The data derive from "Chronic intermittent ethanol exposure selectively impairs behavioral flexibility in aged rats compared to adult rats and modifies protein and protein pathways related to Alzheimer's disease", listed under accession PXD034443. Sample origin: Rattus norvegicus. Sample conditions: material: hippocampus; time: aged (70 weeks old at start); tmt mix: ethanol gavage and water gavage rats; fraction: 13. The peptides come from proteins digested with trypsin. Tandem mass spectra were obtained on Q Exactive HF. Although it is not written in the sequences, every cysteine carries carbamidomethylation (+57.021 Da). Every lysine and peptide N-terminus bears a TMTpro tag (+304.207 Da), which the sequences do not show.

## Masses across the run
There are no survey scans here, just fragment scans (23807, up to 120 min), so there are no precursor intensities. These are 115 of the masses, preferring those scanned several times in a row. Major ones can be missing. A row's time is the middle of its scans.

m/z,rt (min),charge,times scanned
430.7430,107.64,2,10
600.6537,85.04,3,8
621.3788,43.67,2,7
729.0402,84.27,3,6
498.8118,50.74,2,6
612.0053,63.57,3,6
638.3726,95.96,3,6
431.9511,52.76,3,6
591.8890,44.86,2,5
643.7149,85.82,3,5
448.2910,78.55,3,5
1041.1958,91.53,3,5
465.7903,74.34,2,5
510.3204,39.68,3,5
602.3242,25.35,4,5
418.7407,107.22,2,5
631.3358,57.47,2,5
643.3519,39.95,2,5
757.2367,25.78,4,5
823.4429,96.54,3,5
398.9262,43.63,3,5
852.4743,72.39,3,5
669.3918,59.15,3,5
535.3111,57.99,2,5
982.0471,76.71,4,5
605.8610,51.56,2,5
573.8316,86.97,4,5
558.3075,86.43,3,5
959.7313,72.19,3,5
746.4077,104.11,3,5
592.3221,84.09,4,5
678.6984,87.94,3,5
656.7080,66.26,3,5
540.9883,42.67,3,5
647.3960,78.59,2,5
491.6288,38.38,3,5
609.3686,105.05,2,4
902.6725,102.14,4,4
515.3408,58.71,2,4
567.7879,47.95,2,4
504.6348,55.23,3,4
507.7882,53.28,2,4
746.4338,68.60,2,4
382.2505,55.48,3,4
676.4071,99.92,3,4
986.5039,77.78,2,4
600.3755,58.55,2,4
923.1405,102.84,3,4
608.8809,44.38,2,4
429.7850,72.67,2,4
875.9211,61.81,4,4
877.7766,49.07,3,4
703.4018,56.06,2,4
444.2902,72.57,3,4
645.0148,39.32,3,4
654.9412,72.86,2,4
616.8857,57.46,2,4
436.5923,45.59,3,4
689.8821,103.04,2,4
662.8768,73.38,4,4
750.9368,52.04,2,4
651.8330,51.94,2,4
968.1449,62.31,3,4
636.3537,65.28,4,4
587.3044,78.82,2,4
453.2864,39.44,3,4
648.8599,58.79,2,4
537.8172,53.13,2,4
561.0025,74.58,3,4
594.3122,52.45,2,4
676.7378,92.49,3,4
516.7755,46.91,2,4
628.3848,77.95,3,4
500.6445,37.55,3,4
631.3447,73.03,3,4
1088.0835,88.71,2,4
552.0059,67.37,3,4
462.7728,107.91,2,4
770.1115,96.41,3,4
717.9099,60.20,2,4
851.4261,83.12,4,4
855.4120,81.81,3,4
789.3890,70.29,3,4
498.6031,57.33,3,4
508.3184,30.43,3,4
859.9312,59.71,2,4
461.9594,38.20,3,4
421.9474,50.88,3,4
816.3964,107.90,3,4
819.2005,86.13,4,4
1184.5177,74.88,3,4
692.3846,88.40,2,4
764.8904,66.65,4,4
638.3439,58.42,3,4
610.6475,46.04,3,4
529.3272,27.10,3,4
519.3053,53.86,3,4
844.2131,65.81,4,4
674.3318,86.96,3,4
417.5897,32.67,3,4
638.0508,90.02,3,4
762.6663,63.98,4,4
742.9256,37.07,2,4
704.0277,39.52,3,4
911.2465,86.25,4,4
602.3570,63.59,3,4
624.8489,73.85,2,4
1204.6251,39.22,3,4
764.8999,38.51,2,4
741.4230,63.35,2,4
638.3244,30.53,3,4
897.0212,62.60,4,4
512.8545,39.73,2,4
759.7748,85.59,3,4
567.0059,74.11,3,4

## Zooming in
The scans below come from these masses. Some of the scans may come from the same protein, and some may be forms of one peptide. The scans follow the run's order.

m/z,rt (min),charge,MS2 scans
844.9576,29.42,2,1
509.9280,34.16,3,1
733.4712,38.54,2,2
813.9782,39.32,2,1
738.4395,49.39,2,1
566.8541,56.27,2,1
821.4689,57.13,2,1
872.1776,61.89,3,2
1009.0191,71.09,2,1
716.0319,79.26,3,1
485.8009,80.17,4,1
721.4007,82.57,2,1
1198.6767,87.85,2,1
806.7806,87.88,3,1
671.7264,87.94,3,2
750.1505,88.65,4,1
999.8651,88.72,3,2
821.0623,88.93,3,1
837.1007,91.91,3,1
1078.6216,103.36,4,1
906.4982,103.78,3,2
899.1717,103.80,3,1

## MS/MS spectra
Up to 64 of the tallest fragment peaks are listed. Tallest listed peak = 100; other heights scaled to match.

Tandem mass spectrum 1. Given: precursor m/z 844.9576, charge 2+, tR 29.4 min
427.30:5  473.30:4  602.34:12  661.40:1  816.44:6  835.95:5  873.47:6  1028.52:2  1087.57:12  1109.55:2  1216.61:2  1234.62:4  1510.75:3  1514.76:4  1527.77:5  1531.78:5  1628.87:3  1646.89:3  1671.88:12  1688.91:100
Peptide candidates:
- AERPDVDEK with a sodium ion in place of a proton (+21.982 Da); the site is not settled (prob. 40%)
- something else (prob. 60%)
Marked peaks: 602.34 y2 | 661.40 b3 | 816.44 y4 | 835.95 precursor-H2O^2 | 873.47 b5 | 1028.52 y6 | 1087.57 b7 | 1688.91 precursor

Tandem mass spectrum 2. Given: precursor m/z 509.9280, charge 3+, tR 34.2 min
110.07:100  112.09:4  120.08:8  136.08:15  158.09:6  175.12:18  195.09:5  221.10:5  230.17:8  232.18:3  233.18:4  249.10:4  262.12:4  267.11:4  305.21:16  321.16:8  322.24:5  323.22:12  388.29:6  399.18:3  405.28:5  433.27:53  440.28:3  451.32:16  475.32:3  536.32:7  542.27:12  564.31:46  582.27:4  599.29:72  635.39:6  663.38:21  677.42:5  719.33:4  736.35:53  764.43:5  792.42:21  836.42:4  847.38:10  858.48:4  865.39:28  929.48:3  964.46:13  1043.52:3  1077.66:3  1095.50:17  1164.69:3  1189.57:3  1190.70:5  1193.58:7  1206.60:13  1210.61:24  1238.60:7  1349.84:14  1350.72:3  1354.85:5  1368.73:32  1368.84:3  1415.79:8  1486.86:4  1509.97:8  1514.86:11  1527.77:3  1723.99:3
Peptide candidates:
- QMVEHGGFYR (prob. 99%)
Marked peaks: 110.07 immonium H | 112.09 immonium R-NH3 | 120.08 immonium F | 136.08 immonium Y | 158.09 y1-NH3 | 175.12 y1 | 195.09 internal HG | 249.10 internal EH-H2O | 262.12 internal GGF | 267.11 internal EH | 305.21 whole tag | 321.16 y2-NH3 | 399.18 internal HGGF | 405.28 a1 | 433.27 b1 | 536.32 a2 | 542.27 y4 | 564.31 b2 | 582.27 y5-NH3 | 599.29 y5 | 635.39 a3 | 663.38 b3 | 719.33 y6-NH3 | 736.35 y6 | 764.43 a4 | 792.42 b4 | 847.38 y7-H2O | 865.39 y7 | 929.48 b5 | 964.46 y8 | 1043.52 b7 | 1095.50 y9 | 1527.77 precursor

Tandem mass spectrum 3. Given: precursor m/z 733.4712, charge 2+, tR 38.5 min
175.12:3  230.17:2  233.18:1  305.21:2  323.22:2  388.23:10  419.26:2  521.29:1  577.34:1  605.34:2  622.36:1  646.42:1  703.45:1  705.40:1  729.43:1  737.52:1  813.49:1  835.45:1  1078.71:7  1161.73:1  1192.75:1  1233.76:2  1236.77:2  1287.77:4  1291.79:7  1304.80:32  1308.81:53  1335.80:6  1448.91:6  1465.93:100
Peptide candidates:
- KIIDNVR (prob. 90%)
Marked peaks: 175.12 y1 | 305.21 whole tag | 388.23 y3 | 646.42 b6^2 | 729.43 y6 | 737.52 b1 | 1078.71 b4 | 1192.75 b5 | 1465.93 precursor

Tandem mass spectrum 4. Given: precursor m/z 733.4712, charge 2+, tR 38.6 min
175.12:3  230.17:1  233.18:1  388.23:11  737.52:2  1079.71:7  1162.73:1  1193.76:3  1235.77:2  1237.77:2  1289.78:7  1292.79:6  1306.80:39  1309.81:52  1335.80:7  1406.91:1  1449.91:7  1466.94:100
The same precursor as scan 3 and at about the same time. Shared peaks include scan 3's b1, y1 and y3.
Peptide candidates:
- KIIDNVR (prob. 90%)
Marked peaks: 175.12 y1 | 388.23 y3 | 737.52 b1

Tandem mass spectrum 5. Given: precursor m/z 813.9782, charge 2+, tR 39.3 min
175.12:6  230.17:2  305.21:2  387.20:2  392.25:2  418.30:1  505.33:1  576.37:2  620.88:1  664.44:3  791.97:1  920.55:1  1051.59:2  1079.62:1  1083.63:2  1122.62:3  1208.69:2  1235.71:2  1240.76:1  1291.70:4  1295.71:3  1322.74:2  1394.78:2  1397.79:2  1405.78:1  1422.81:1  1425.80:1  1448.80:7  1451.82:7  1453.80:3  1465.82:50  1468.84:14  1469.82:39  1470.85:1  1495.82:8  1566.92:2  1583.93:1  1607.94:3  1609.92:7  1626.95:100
Peptide candidates:
- SLAMTKPDR (prob. 90%)
Marked peaks: 175.12 y1 | 305.21 whole tag | 387.20 y3 | 392.25 b1 | 505.33 b2 | 576.37 b3 | 620.88 b6^2 | 920.55 y5 | 1051.59 y6 | 1122.62 y7 | 1235.71 y8 | 1240.76 b6 | 1626.95 precursor

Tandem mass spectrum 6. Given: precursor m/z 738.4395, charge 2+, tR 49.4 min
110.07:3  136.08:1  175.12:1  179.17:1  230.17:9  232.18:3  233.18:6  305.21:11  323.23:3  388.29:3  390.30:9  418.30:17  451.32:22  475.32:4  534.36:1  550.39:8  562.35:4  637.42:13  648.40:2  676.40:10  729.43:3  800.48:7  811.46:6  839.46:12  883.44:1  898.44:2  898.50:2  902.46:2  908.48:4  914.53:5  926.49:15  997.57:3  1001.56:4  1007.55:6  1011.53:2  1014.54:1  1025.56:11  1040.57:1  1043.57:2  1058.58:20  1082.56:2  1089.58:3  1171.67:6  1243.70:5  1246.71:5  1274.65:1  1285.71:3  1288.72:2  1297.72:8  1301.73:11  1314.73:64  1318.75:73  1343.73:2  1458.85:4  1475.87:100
Peptide candidates:
- IGSNYSVK (prob. 99%)
Marked peaks: 136.08 immonium Y | 305.21 whole tag | 390.30 a1 | 418.30 b1 | 451.32 y1 | 475.32 b2 | 534.36 a3 | 550.39 y2 | 562.35 b3 | 637.42 y3 | 648.40 a4 | 676.40 b4 | 729.43 precursor-H2O^2 | 800.48 y4 | 811.46 a5 | 839.46 b5 | 898.50 a6 | 908.48 b6-H2O | 914.53 y5 | 926.49 b6 | 997.57 a7 | 1001.56 y6 | 1007.55 b7-H2O | 1025.56 b7 | 1040.57 y7-H2O | 1058.58 y7 | 1475.87 precursor

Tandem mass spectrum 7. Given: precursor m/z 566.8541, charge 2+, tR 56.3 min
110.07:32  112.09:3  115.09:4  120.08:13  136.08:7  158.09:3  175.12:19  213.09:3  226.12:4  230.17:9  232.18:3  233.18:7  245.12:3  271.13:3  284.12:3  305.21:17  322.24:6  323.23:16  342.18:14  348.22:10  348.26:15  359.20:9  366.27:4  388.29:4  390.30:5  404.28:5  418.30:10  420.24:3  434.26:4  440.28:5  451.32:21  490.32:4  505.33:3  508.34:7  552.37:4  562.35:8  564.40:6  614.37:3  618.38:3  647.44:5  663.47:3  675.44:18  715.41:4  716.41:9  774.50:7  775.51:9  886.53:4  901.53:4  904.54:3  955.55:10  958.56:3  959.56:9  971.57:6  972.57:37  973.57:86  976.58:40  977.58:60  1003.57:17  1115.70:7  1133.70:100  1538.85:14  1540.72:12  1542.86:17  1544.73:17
Peptide candidates:
- ISGLVPSR (prob. 90%)
Marked peaks: 112.09 immonium R-NH3 | 158.09 y1-NH3 | 175.12 y1 | 245.12 y2-NH3 | 305.21 whole tag | 342.18 y3-NH3 | 359.20 y3 | 390.30 a1 | 418.30 b1 | 505.33 b2 | 562.35 b3 | 647.44 a4 | 675.44 b4 | 715.41 y7 | 774.50 b5

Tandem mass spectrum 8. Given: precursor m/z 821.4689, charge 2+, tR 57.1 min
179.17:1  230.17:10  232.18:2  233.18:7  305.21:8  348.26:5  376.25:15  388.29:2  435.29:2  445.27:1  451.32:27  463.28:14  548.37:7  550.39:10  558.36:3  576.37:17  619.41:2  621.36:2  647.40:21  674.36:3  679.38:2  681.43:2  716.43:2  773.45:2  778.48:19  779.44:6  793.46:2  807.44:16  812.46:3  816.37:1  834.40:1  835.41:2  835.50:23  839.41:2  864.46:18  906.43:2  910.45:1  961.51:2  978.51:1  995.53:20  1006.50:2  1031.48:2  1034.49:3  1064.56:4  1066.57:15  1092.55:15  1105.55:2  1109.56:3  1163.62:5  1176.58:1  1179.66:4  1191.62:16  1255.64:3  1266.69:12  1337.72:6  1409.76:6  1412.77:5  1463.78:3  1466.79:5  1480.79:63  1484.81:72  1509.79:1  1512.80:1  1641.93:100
Peptide candidates:
- ASLACGPMVK (prob. 99%)
Marked peaks: 305.21 whole tag | 348.26 a1 | 376.25 b1 | 435.29 a2 | 445.27 b2-H2O | 451.32 y1 | 463.28 b2 | 548.37 a3 | 550.39 y2 | 558.36 b3-H2O | 576.37 b3 | 619.41 a4 | 647.40 b4 | 681.43 y3 | 778.48 y4 | 779.44 a5 | 807.44 b5 | 812.46 precursor-H2O^2 | 835.50 y5 | 864.46 b6 | 961.51 b7 | 978.51 y6-NH3 | 995.53 y6 | 1064.56 a8 | 1066.57 y7 | 1092.55 b8 | 1163.62 a9 | 1179.66 y8 | 1191.62 b9 | 1266.69 y9 | 1641.93 precursor

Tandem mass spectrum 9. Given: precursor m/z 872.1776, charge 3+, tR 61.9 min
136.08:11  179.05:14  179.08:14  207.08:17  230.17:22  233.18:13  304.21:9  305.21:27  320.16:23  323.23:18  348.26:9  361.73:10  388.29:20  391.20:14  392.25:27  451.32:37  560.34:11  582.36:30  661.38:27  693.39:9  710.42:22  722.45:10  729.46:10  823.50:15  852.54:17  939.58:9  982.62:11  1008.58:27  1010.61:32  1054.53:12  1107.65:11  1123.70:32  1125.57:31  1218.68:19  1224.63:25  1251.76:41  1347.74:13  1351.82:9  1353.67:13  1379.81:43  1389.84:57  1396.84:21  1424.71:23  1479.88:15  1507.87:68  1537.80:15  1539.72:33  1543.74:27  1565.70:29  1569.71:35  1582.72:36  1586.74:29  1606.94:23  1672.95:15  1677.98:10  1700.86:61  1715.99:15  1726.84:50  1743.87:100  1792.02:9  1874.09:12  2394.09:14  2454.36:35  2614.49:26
Peptide candidates:
- KDSAIQQQVANLQMK (prob. 99%)
Marked peaks: 305.21 whole tag | 451.32 y1 | 582.36 y2 | 693.39 y3-NH3 | 710.42 y3 | 823.50 y4 | 852.54 b2 | 939.58 b3 | 982.62 a4 | 1008.58 y6 | 1010.61 b4 | 1107.65 y7 | 1123.70 b5 | 1218.68 y8-NH3 | 1251.76 b6 | 1351.82 a7 | 1379.81 b7 | 1479.88 a8 | 1507.87 b8 | 1606.94 b9 | 1677.98 b10 | 1792.02 b11

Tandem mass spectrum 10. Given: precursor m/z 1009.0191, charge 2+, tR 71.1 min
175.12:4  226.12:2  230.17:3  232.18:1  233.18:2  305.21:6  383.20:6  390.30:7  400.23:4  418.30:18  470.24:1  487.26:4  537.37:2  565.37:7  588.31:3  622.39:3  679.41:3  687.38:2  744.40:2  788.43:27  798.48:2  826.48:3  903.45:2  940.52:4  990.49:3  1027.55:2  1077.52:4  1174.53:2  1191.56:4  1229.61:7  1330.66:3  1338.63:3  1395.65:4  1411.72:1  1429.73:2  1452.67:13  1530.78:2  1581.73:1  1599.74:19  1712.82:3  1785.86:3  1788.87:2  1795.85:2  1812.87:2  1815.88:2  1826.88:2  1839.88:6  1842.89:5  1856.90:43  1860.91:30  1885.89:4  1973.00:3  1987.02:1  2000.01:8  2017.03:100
Peptide candidates:
- LFGGFNSSDTVTSPQR (prob. 99%)
Marked peaks: 175.12 y1 | 226.12 internal PQ | 305.21 whole tag | 383.20 y3-NH3 | 390.30 a1 | 400.23 y3 | 418.30 b1 | 470.24 y4-NH3 | 487.26 y4 | 537.37 a2 | 565.37 b2 | 588.31 y5 | 622.39 b3 | 679.41 b4 | 687.38 y6 | 788.43 y7 | 798.48 a5 | 826.48 b5 | 903.45 y8 | 940.52 b6 | 990.49 y9 | 1027.55 b7 | 1077.52 y10 | 1174.53 y11-NH3 | 1191.56 y11 | 1229.61 b9 | 1330.66 b10 | 1338.63 y12 | 1395.65 y13 | 1411.72 b11-H2O | 1429.73 b11 | 1452.67 y14 | 1530.78 b12 | 1581.73 y15-H2O | 1599.74 y15 | 2017.03 precursor

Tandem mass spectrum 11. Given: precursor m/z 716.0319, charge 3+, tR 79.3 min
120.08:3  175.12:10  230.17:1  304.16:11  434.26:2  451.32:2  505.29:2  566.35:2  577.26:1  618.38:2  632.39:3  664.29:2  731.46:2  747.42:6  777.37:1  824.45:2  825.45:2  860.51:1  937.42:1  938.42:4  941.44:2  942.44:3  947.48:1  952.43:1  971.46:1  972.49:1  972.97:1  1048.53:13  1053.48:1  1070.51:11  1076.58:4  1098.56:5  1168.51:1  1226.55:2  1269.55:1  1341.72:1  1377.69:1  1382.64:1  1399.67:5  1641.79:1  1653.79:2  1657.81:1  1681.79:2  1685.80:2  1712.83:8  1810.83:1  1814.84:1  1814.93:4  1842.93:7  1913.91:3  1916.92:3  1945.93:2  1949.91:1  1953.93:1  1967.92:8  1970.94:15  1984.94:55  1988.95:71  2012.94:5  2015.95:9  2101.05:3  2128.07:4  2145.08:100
Peptide candidates:
- EALELTDTGLLSGSEER and a sodium ion in place of a proton (+21.982 Da), position not fixed by the fragments (prob. 90%)
Marked peaks: 175.12 y1 | 304.16 y2 | 434.26 b1 | 505.29 b2 | 577.26 y5 | 618.38 b3 | 664.29 y6 | 747.42 b4 | 777.37 y7 | 860.51 b5 | 947.48 y9 | 1048.53 y10 | 1098.56 b7 | 1168.51 y11-NH3 | 1269.55 y12-NH3 | 1382.64 y13-NH3 | 1399.67 y13 | 1641.79 y15 | 1712.83 y16 | 1814.93 a15 | 1842.93 b15

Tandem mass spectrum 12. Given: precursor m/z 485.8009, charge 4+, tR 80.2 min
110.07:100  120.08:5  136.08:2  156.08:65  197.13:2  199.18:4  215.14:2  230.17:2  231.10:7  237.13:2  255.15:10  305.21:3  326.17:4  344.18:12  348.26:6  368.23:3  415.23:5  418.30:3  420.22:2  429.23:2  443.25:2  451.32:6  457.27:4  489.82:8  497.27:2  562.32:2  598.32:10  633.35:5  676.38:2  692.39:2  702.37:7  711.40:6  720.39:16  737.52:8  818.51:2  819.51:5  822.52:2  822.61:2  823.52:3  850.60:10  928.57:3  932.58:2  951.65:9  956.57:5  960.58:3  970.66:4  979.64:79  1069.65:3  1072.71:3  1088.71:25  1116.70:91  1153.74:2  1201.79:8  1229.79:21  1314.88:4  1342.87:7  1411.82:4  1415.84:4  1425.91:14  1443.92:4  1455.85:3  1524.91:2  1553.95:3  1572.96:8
Peptide candidates:
- KLEHLITELVH (prob. 99%)
Marked peaks: 110.07 immonium H | 156.08 y1 | 197.13 internal IT-H2O | 215.14 internal IT | 231.10 internal TE | 237.13 y2-H2O | 255.15 y2 | 305.21 whole tag | 326.17 internal ITE-H2O | 344.18 internal ITE | 368.23 y3 | 443.25 internal TELV | 457.27 internal LITE | 497.27 y4 | 598.32 y5 | 711.40 y6 | 737.52 b1 | 822.61 a2 | 850.60 b2 | 951.65 a3 | 979.64 b3 | 1088.71 a4 | 1116.70 b4 | 1201.79 a5 | 1229.79 b5 | 1314.88 a6 | 1342.87 b6 | 1425.91 b7-H2O | 1443.92 b7 | 1572.96 b8

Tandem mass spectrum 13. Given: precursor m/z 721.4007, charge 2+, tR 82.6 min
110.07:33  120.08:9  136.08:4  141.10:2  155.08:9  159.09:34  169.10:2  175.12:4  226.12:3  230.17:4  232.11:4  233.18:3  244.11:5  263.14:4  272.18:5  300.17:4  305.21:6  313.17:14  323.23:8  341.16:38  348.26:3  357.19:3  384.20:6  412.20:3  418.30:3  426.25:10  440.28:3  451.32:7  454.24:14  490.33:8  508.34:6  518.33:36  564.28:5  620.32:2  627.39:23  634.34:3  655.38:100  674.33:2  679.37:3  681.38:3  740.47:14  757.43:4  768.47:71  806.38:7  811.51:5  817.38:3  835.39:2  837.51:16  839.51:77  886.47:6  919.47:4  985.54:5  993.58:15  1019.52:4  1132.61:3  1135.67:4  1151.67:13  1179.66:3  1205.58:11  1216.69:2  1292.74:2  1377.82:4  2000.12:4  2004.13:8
Peptide candidates:
- NVHLAPGWLM (prob. 99%)
Marked peaks: 110.07 immonium H | 141.10 internal AP-CO | 155.08 internal PG | 159.09 immonium W | 169.10 internal AP | 226.12 internal APG | 244.11 internal GW | 263.14 y2 | 272.18 internal WL-CO | 300.17 internal WL | 305.21 whole tag | 341.16 internal PGW | 357.19 internal GWL | 412.20 internal APGW | 454.24 internal PGWL | 490.33 a2 | 518.33 b2 | 627.39 a3 | 655.38 b3 | 674.33 y6 | 740.47 a4 | 768.47 b4 | 811.51 a5 | 839.51 b5 | 993.58 b7 | 1151.67 a8 | 1179.66 b8 | 1292.74 b9

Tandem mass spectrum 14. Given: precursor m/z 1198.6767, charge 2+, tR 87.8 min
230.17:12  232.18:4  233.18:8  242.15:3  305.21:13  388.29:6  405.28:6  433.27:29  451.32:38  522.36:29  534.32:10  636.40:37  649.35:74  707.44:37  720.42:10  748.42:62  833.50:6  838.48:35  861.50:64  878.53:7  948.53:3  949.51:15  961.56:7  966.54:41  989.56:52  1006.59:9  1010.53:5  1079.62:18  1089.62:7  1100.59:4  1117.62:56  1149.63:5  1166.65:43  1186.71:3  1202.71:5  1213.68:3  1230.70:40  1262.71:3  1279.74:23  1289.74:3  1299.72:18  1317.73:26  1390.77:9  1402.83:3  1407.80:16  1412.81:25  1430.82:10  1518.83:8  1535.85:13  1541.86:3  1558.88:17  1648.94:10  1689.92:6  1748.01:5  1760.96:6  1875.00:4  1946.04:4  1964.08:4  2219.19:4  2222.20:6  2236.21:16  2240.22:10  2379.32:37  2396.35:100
Peptide candidates:
- QTDVLQQLSIQMANAK (prob. 99%)
Marked peaks: 242.15 internal LQ | 305.21 whole tag | 405.28 a1 | 433.27 b1 | 451.32 y1 | 522.36 y2 | 534.32 b2 | 636.40 y3 | 649.35 b3 | 707.44 y4 | 720.42 a4 | 748.42 b4 | 833.50 a5 | 838.48 y5 | 861.50 b5 | 949.51 y6-NH3 | 961.56 a6 | 966.54 y6 | 989.56 b6 | 1079.62 y7 | 1089.62 a7 | 1100.59 b7-NH3 | 1117.62 b7 | 1149.63 y8-NH3 | 1166.65 y8 | 1202.71 a8 | 1213.68 b8-NH3 | 1230.70 b8 | 1262.71 y9-NH3 | 1279.74 y9 | 1289.74 a9 | 1299.72 b9-H2O | 1317.73 b9 | 1390.77 y10-NH3 | 1402.83 a10 | 1407.80 y10 | 1412.81 b10-H2O | 1430.82 b10 | 1518.83 y11-NH3 | 1535.85 y11 | 1541.86 b11-NH3 | 1558.88 b11 | 1648.94 y12 | 1689.92 b12 | 1748.01 y13 | 1760.96 b13 | 1875.00 b14 | 1946.04 b15 | 1964.08 y15 | 2396.35 precursor

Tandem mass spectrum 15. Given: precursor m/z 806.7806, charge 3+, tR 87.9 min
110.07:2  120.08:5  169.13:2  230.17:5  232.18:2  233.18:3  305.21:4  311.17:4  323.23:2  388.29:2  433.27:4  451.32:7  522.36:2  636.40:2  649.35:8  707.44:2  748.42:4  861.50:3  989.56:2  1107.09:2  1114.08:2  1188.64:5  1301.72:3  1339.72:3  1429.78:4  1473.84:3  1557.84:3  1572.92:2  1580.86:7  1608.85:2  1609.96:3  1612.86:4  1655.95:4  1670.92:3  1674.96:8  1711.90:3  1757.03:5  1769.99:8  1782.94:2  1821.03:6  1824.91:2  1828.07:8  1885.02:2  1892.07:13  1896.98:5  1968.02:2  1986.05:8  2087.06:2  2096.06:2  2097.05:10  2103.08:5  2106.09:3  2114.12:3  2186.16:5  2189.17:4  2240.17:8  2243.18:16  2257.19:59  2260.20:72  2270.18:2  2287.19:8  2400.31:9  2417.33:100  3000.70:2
Peptide candidates: unassigned

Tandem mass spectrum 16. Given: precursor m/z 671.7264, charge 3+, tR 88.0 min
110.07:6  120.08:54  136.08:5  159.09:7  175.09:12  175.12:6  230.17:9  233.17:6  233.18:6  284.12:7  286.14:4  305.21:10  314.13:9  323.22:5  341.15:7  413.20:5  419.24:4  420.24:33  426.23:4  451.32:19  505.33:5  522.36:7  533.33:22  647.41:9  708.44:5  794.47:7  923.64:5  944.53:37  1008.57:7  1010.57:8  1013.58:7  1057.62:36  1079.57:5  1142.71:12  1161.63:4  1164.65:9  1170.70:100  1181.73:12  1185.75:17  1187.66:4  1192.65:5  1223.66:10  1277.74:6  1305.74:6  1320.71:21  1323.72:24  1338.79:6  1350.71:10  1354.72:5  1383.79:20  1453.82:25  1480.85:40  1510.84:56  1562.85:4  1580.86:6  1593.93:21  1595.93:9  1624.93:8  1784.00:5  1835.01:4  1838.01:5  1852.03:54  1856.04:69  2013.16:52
Peptide candidates: unidentified

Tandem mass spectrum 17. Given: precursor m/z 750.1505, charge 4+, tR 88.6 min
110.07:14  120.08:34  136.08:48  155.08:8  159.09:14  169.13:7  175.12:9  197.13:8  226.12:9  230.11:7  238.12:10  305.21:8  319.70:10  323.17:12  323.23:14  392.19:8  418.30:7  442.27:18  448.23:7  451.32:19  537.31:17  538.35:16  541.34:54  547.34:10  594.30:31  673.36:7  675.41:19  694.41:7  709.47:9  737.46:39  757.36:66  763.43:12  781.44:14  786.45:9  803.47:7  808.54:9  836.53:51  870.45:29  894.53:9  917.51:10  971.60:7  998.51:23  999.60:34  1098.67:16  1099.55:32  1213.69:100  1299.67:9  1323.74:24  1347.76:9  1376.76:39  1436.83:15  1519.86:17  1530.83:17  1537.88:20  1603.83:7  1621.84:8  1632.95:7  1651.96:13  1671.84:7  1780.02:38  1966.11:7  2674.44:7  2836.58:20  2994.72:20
Peptide candidates:
- HVPVVYVDYPGPASLTQIYGTFNR (prob. 99%)
Marked peaks: 110.07 immonium H | 120.08 immonium F | 136.08 immonium Y | 155.08 internal PG | 169.13 internal VP-CO | 175.12 y1 | 197.13 internal VP | 226.12 internal GPA | 230.11 internal TQ | 305.21 whole tag | 319.70 b3^2 | 323.17 internal PGPA | 442.27 b1 | 541.34 b2 | 594.30 y5 | 673.36 internal PVVYVD | 709.47 a4 | 737.46 b4 | 757.36 y6 | 808.54 a5 | 836.53 b5 | 870.45 y7 | 971.60 a6 | 998.51 y8 | 999.60 b6 | 1098.67 b7 | 1099.55 y9 | 1213.69 b8 | 1299.67 y11 | 1376.76 b9 | 1530.83 b11 | 1603.83 y15-H2O | 1621.84 y15
Probable second peptide in the scan: EKDNIDITLQWLIQHSK/4 at m/z 749.19, with 451.32 y1 | 538.35 y2 | 675.41 y3 | 803.47 y4 | 1323.74 b6 | 1436.83 b7 | 1537.88 b8

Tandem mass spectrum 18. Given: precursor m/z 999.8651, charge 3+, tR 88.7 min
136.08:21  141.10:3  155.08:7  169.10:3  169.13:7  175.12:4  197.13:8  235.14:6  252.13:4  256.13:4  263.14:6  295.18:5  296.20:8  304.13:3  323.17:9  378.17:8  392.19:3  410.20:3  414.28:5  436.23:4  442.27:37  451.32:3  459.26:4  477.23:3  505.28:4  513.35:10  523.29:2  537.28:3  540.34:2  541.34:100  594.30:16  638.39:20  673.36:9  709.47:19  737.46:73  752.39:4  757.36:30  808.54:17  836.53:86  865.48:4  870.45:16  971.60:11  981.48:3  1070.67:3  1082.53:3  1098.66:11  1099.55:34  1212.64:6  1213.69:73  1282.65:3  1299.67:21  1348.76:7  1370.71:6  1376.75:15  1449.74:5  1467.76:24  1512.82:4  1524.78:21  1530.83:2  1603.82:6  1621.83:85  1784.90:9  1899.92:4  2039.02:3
The same neutral mass as scan 17, at another charge and at about the same time. Recurring here: that scan's b11, y1, y5, y6, y7, y9, y11 and y15.
Peptide candidates:
- HVPVVYVDYPGPASLTQIYGTFNR (prob. 99%)
Marked peaks: 136.08 immonium Y | 141.10 internal PA-CO | 155.08 internal PG | 169.10 internal PA | 169.13 internal VP-CO | 175.12 y1 | 197.13 internal VP | 235.14 internal VY-CO | 252.13 internal PGP | 256.13 internal PAS | 263.14 internal VY | 296.20 internal VPV | 323.17 internal PGPA | 378.17 internal YVD | 410.20 internal PGPAS | 414.28 a1 | 436.23 y3 | 442.27 b1 | 459.26 internal PVVY | 477.23 internal VYVD | 513.35 a2 | 523.29 internal PGPASL | 537.28 y4 | 541.34 b2 | 594.30 y5 | 638.39 b3 | 673.36 internal PVVYVD | 709.47 a4 | 737.46 b4 | 757.36 y6 | 808.54 a5 | 836.53 b5 | 870.45 y7 | 981.48 y8-NH3 | 1070.67 a7 | 1082.53 y9-NH3 | 1098.66 b7 | 1099.55 y9 | 1212.64 y10 | 1213.69 b8 | 1299.67 y11 | 1348.76 a9 | 1370.71 y12 | 1376.75 b9 | 1449.74 y13-H2O | 1467.76 y13 | 1512.82 b11-H2O | 1524.78 y14 | 1530.83 b11 | 1603.82 y15-H2O | 1621.83 y15 | 1784.90 y16 | 1899.92 y17

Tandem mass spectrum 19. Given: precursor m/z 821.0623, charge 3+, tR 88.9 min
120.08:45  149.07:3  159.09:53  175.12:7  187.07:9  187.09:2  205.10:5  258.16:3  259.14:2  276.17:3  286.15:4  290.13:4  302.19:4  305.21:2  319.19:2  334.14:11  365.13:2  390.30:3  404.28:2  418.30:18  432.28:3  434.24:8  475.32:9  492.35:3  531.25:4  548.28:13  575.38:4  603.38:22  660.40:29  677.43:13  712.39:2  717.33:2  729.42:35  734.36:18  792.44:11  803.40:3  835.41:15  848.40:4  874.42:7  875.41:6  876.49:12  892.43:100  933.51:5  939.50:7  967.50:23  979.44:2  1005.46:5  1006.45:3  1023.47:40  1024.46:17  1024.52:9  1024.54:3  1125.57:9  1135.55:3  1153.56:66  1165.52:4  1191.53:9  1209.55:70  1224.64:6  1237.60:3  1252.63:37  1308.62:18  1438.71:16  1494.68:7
Peptide candidates:
- LGQGCFGEVWMGTWNGTTR (prob. 99%)
Marked peaks: 120.08 immonium F | 159.09 immonium W | 175.12 y1 | 187.07 internal GE | 205.10 internal FG | 258.16 internal VW-CO | 259.14 y2-NH3 | 276.17 y2 | 286.15 internal VW | 305.21 whole tag | 334.14 internal FGE | 365.13 internal GCF | 390.30 a1 | 418.30 b1 | 434.24 y4 | 475.32 b2 | 531.25 y5-NH3 | 548.28 y5 | 575.38 a3 | 603.38 b3 | 660.40 b4 | 717.33 y6-NH3 | 734.36 y6 | 803.40 b5-NH3 | 835.41 y7 | 874.42 y8-H2O | 875.41 y8-NH3 | 892.43 y8 | 939.50 a6 | 967.50 b6 | 1005.46 y9-H2O | 1006.45 y9-NH3 | 1023.47 y9 | 1024.52 b7 | 1125.57 a8 | 1135.55 b8-H2O | 1153.56 b8 | 1191.53 y10-H2O | 1209.55 y10 | 1224.64 a9 | 1252.63 b9 | 1308.62 y11 | 1438.71 b10 | 1494.68 y13

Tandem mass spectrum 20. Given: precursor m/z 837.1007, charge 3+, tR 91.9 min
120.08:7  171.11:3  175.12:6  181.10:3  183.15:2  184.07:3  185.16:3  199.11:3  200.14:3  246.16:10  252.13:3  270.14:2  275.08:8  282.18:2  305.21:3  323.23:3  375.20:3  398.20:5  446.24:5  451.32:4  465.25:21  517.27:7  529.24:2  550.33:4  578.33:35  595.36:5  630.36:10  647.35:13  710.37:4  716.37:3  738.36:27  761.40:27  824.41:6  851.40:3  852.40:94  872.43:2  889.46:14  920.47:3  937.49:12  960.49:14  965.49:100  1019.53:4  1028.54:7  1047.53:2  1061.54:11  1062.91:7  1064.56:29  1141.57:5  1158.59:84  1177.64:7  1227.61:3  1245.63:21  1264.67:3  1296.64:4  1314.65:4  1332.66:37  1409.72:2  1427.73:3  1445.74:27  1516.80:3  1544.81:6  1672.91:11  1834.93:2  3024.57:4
Peptide candidates:
- CLCNLVLSSPTAQMLAAEAR (prob. 99%)
Marked peaks: 171.11 internal PT-CO | 175.12 y1 | 181.10 internal PT-H2O | 199.11 internal PT | 246.16 y2 | 252.13 internal PTA-H2O | 270.14 internal PTA | 275.08 internal CN | 305.21 whole tag | 375.20 y3 | 398.20 internal PTAQ | 446.24 y4 | 465.25 b1 | 517.27 y5 | 529.24 internal PTAQM | 550.33 a2 | 578.33 b2 | 630.36 y6 | 710.37 a3 | 738.36 b3 | 761.40 y7 | 824.41 a4 | 852.40 b4 | 872.43 y8-NH3 | 889.46 y8 | 937.49 a5 | 960.49 y9 | 965.49 b5 | 1047.53 b6-NH3 | 1061.54 y10 | 1064.56 b6 | 1141.57 y11-NH3 | 1158.59 y11 | 1177.64 b7 | 1227.61 y12-H2O | 1245.63 y12 | 1264.67 b8 | 1314.65 y13-H2O | 1332.66 y13 | 1427.73 y14-H2O | 1445.74 y14 | 1544.81 y15

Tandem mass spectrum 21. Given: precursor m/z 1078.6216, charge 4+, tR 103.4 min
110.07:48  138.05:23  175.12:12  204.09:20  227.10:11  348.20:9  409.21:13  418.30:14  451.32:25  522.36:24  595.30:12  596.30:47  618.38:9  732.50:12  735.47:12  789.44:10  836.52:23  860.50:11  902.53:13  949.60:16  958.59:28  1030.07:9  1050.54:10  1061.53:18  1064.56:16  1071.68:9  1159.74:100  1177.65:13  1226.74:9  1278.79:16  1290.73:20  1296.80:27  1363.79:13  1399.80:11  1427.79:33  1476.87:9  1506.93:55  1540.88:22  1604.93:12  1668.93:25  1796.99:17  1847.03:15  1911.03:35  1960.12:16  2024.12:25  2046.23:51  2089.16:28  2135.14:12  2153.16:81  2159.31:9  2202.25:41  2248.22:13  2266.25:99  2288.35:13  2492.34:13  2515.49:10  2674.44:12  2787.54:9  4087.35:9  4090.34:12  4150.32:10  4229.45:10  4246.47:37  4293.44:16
Peptide candidates:
- IAELEM[Oxidation]GLLHLQQNIEIPEISLPIHPIITNVAK (prob. 99%)
Marked peaks: 110.07 immonium H | 227.10 internal PE | 348.20 internal PIH | 418.30 b1 | 451.32 y1 | 522.36 y2 | 618.38 b3 | 735.47 y4 | 836.52 y5 | 860.50 b5 | 949.60 y6 | 1064.56 b7 | 1159.74 y8 | 1177.65 b8 | 1226.74 b9-CH4SO | 1278.79 y9-H2O | 1290.73 b9 | 1296.80 y9 | 1363.79 b10-CH4SO | 1399.80 a10 | 1427.79 b10 | 1476.87 b11-CH4SO | 1506.93 y11 | 1540.88 b11 | 1604.93 b12-CH4SO | 1668.93 b12 | 1796.99 b13 | 1847.03 b14-CH4SO | 1911.03 b14 | 1960.12 b15-CH4SO | 2024.12 b15 | 2046.23 y16 | 2089.16 b16-CH4SO | 2135.14 b16-H2O | 2153.16 b16 | 2159.31 y17 | 2202.25 b17-CH4SO | 2248.22 b17-H2O | 2266.25 b17 | 2288.35 y18 | 2492.34 b19 | 2515.49 y20 | 2674.44 b21-H2O | 2787.54 b22-H2O

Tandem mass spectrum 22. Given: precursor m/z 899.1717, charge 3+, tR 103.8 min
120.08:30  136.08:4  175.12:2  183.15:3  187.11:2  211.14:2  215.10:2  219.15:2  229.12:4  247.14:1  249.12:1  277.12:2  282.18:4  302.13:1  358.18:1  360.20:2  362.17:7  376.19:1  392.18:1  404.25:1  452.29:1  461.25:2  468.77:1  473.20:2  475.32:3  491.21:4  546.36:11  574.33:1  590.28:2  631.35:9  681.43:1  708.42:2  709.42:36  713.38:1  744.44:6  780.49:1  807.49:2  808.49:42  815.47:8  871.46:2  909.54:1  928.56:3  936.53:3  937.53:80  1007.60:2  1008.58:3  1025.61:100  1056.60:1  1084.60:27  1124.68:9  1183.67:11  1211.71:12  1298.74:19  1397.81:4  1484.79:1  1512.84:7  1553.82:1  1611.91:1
Peptide candidates:
- GIAYVEFVDVSSVPLAIGLTGQR (prob. 99%)
Marked peaks: 120.08 immonium F | 136.08 immonium Y | 175.12 y1 | 183.15 internal PL-CO | 187.11 internal VS | 211.14 internal PL | 215.10 internal VD | 219.15 internal FV-CO | 229.12 internal VE | 247.14 internal FV | 249.12 internal EF-CO | 277.12 internal EF | 282.18 internal PLA | 302.13 internal DVS | 358.18 internal VEF-H2O | 360.20 y3 | 362.17 internal FVD | 376.19 internal VEF | 392.18 internal YVE | 452.29 internal PLAIG | 461.25 y4 | 475.32 b2 | 491.21 internal EFVD | 546.36 b3 | 574.33 y5 | 631.35 y6 | 681.43 a4 | 709.42 b4 | 744.44 y7 | 780.49 a5 | 808.49 b5 | 815.47 y8 | 909.54 a6 | 928.56 y9 | 937.53 b6 | 1007.60 y10-H2O | 1008.58 y10-NH3 | 1025.61 y10 | 1056.60 a7 | 1084.60 b7 | 1124.68 y11 | 1183.67 b8 | 1211.71 y12 | 1298.74 y13 | 1397.81 y14 | 1484.79 b11 | 1512.84 y15 | 1553.82 b12-H2O | 1611.91 y16

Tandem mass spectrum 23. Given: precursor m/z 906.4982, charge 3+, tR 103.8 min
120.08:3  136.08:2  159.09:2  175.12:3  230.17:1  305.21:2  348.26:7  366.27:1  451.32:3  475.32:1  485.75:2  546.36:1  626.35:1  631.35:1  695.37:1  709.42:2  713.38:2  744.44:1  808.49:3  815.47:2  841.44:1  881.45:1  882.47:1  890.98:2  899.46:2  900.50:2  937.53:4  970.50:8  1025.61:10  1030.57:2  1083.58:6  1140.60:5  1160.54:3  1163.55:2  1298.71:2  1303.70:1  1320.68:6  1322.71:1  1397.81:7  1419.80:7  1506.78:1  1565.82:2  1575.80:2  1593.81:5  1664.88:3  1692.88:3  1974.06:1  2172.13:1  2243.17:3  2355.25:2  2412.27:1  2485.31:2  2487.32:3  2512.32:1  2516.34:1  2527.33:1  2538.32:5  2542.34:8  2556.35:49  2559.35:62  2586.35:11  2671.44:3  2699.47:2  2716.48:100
Compared with scan 22, the neutral mass is about 21.98 Da heavier. The peaks in common include scan 22's b5, b6, y1, y6, y7, y8, y10 and y14. Moved by the same mass: scan 22's b11 to 1506.78.
Peptide candidates:
- GIAYVEFVDVSSVPLAIGLTGQR with a sodium ion in place of a proton (+21.982 Da) (unlocalised) (prob. 90%)
Marked peaks: 120.08 immonium F | 136.08 immonium Y | 175.12 y1 | 305.21 whole tag | 475.32 b2 | 546.36 b3 | 631.35 y6 | 709.42 b4 | 744.44 y7 | 808.49 b5 | 815.47 y8 | 882.47 y17-NH3^2 | 890.98 y17^2 | 900.50 precursor-H2O^3 | 937.53 b6 | 1025.61 y10 | 1320.68 b9 | 1397.81 y14 | 1506.78 b11 | 1565.82 a12 | 1575.80 b12-H2O | 1593.81 b12 | 1664.88 a13 | 1692.88 b13 | 1974.06 b16 | 2172.13 y20 | 2243.17 y21

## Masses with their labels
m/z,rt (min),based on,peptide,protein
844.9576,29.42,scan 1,AERPDVDEK with a sodium ion in place of a proton (+21.982 Da); the site is not settled (only a guess),"Dync1h1, if the peptide is right"
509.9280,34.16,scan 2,QMVEHGGFYR,Dync1h1
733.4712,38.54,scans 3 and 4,KIIDNVR,Dync1h1
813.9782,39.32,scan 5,SLAMTKPDR,Dync1h1
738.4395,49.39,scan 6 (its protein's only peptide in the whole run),IGSNYSVK,Sqor (rests on one peptide)
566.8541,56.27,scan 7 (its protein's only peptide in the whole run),ISGLVPSR,Tmem107 (rests on one peptide)
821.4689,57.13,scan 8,ASLACGPMVK,Dync1h1
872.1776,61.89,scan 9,KDSAIQQQVANLQMK,Dync1h1
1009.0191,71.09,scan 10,LFGGFNSSDTVTSPQR,Src
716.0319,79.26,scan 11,"EALELTDTGLLSGSEER, carrying a sodium ion in place of a proton (+21.982 Da) at an undetermined site",Dync1h1
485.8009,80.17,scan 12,KLEHLITELVH,Dync1h1
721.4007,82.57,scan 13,NVHLAPGWLM,Dync1h1
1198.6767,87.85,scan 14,QTDVLQQLSIQMANAK,Dync1h1
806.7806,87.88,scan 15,not assigned,-
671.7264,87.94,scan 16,not assigned,-
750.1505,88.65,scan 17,HVPVVYVDYPGPASLTQIYGTFNR,Dync1h1
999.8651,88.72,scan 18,HVPVVYVDYPGPASLTQIYGTFNR,Dync1h1
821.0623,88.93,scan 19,LGQGCFGEVWMGTWNGTTR,Src
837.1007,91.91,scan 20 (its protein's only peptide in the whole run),CLCNLVLSSPTAQMLAAEAR,Ric8a (rests on one peptide)
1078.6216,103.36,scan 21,IAELEM[Oxidation]GLLHLQQNIEIPEISLPIHPIITNVAK,Dync1h1
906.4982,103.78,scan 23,"GIAYVEFVDVSSVPLAIGLTGQR plus a sodium ion in place of a proton (+21.982 Da), site not determined",Rbm39
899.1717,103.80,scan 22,GIAYVEFVDVSSVPLAIGLTGQR,Rbm39

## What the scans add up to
- Scans 2, 3, 4, 5, 8, 9, 11, 12, 13, 14, 17, 18 and 21: 11 peptides of Cytoplasmic dynein 1 heavy chain 1 (Dync1h1, P38650). These scans cover residues 184-216, 1226-1240, 1300-1316, 1805-1815, 1848-1863, 2036-2044, 2284-2290, 2683-2692, 2728-2751, 3383-3392 and 4096-4105 of its 4644 residues. Scan 1 may belong here too.
- Scans 10 and 19: 2 peptides of Proto-oncogene tyrosine-protein kinase Src (Src, Q9WUD9). These scans cover residues 63-78 and 276-294 of its 536 residues.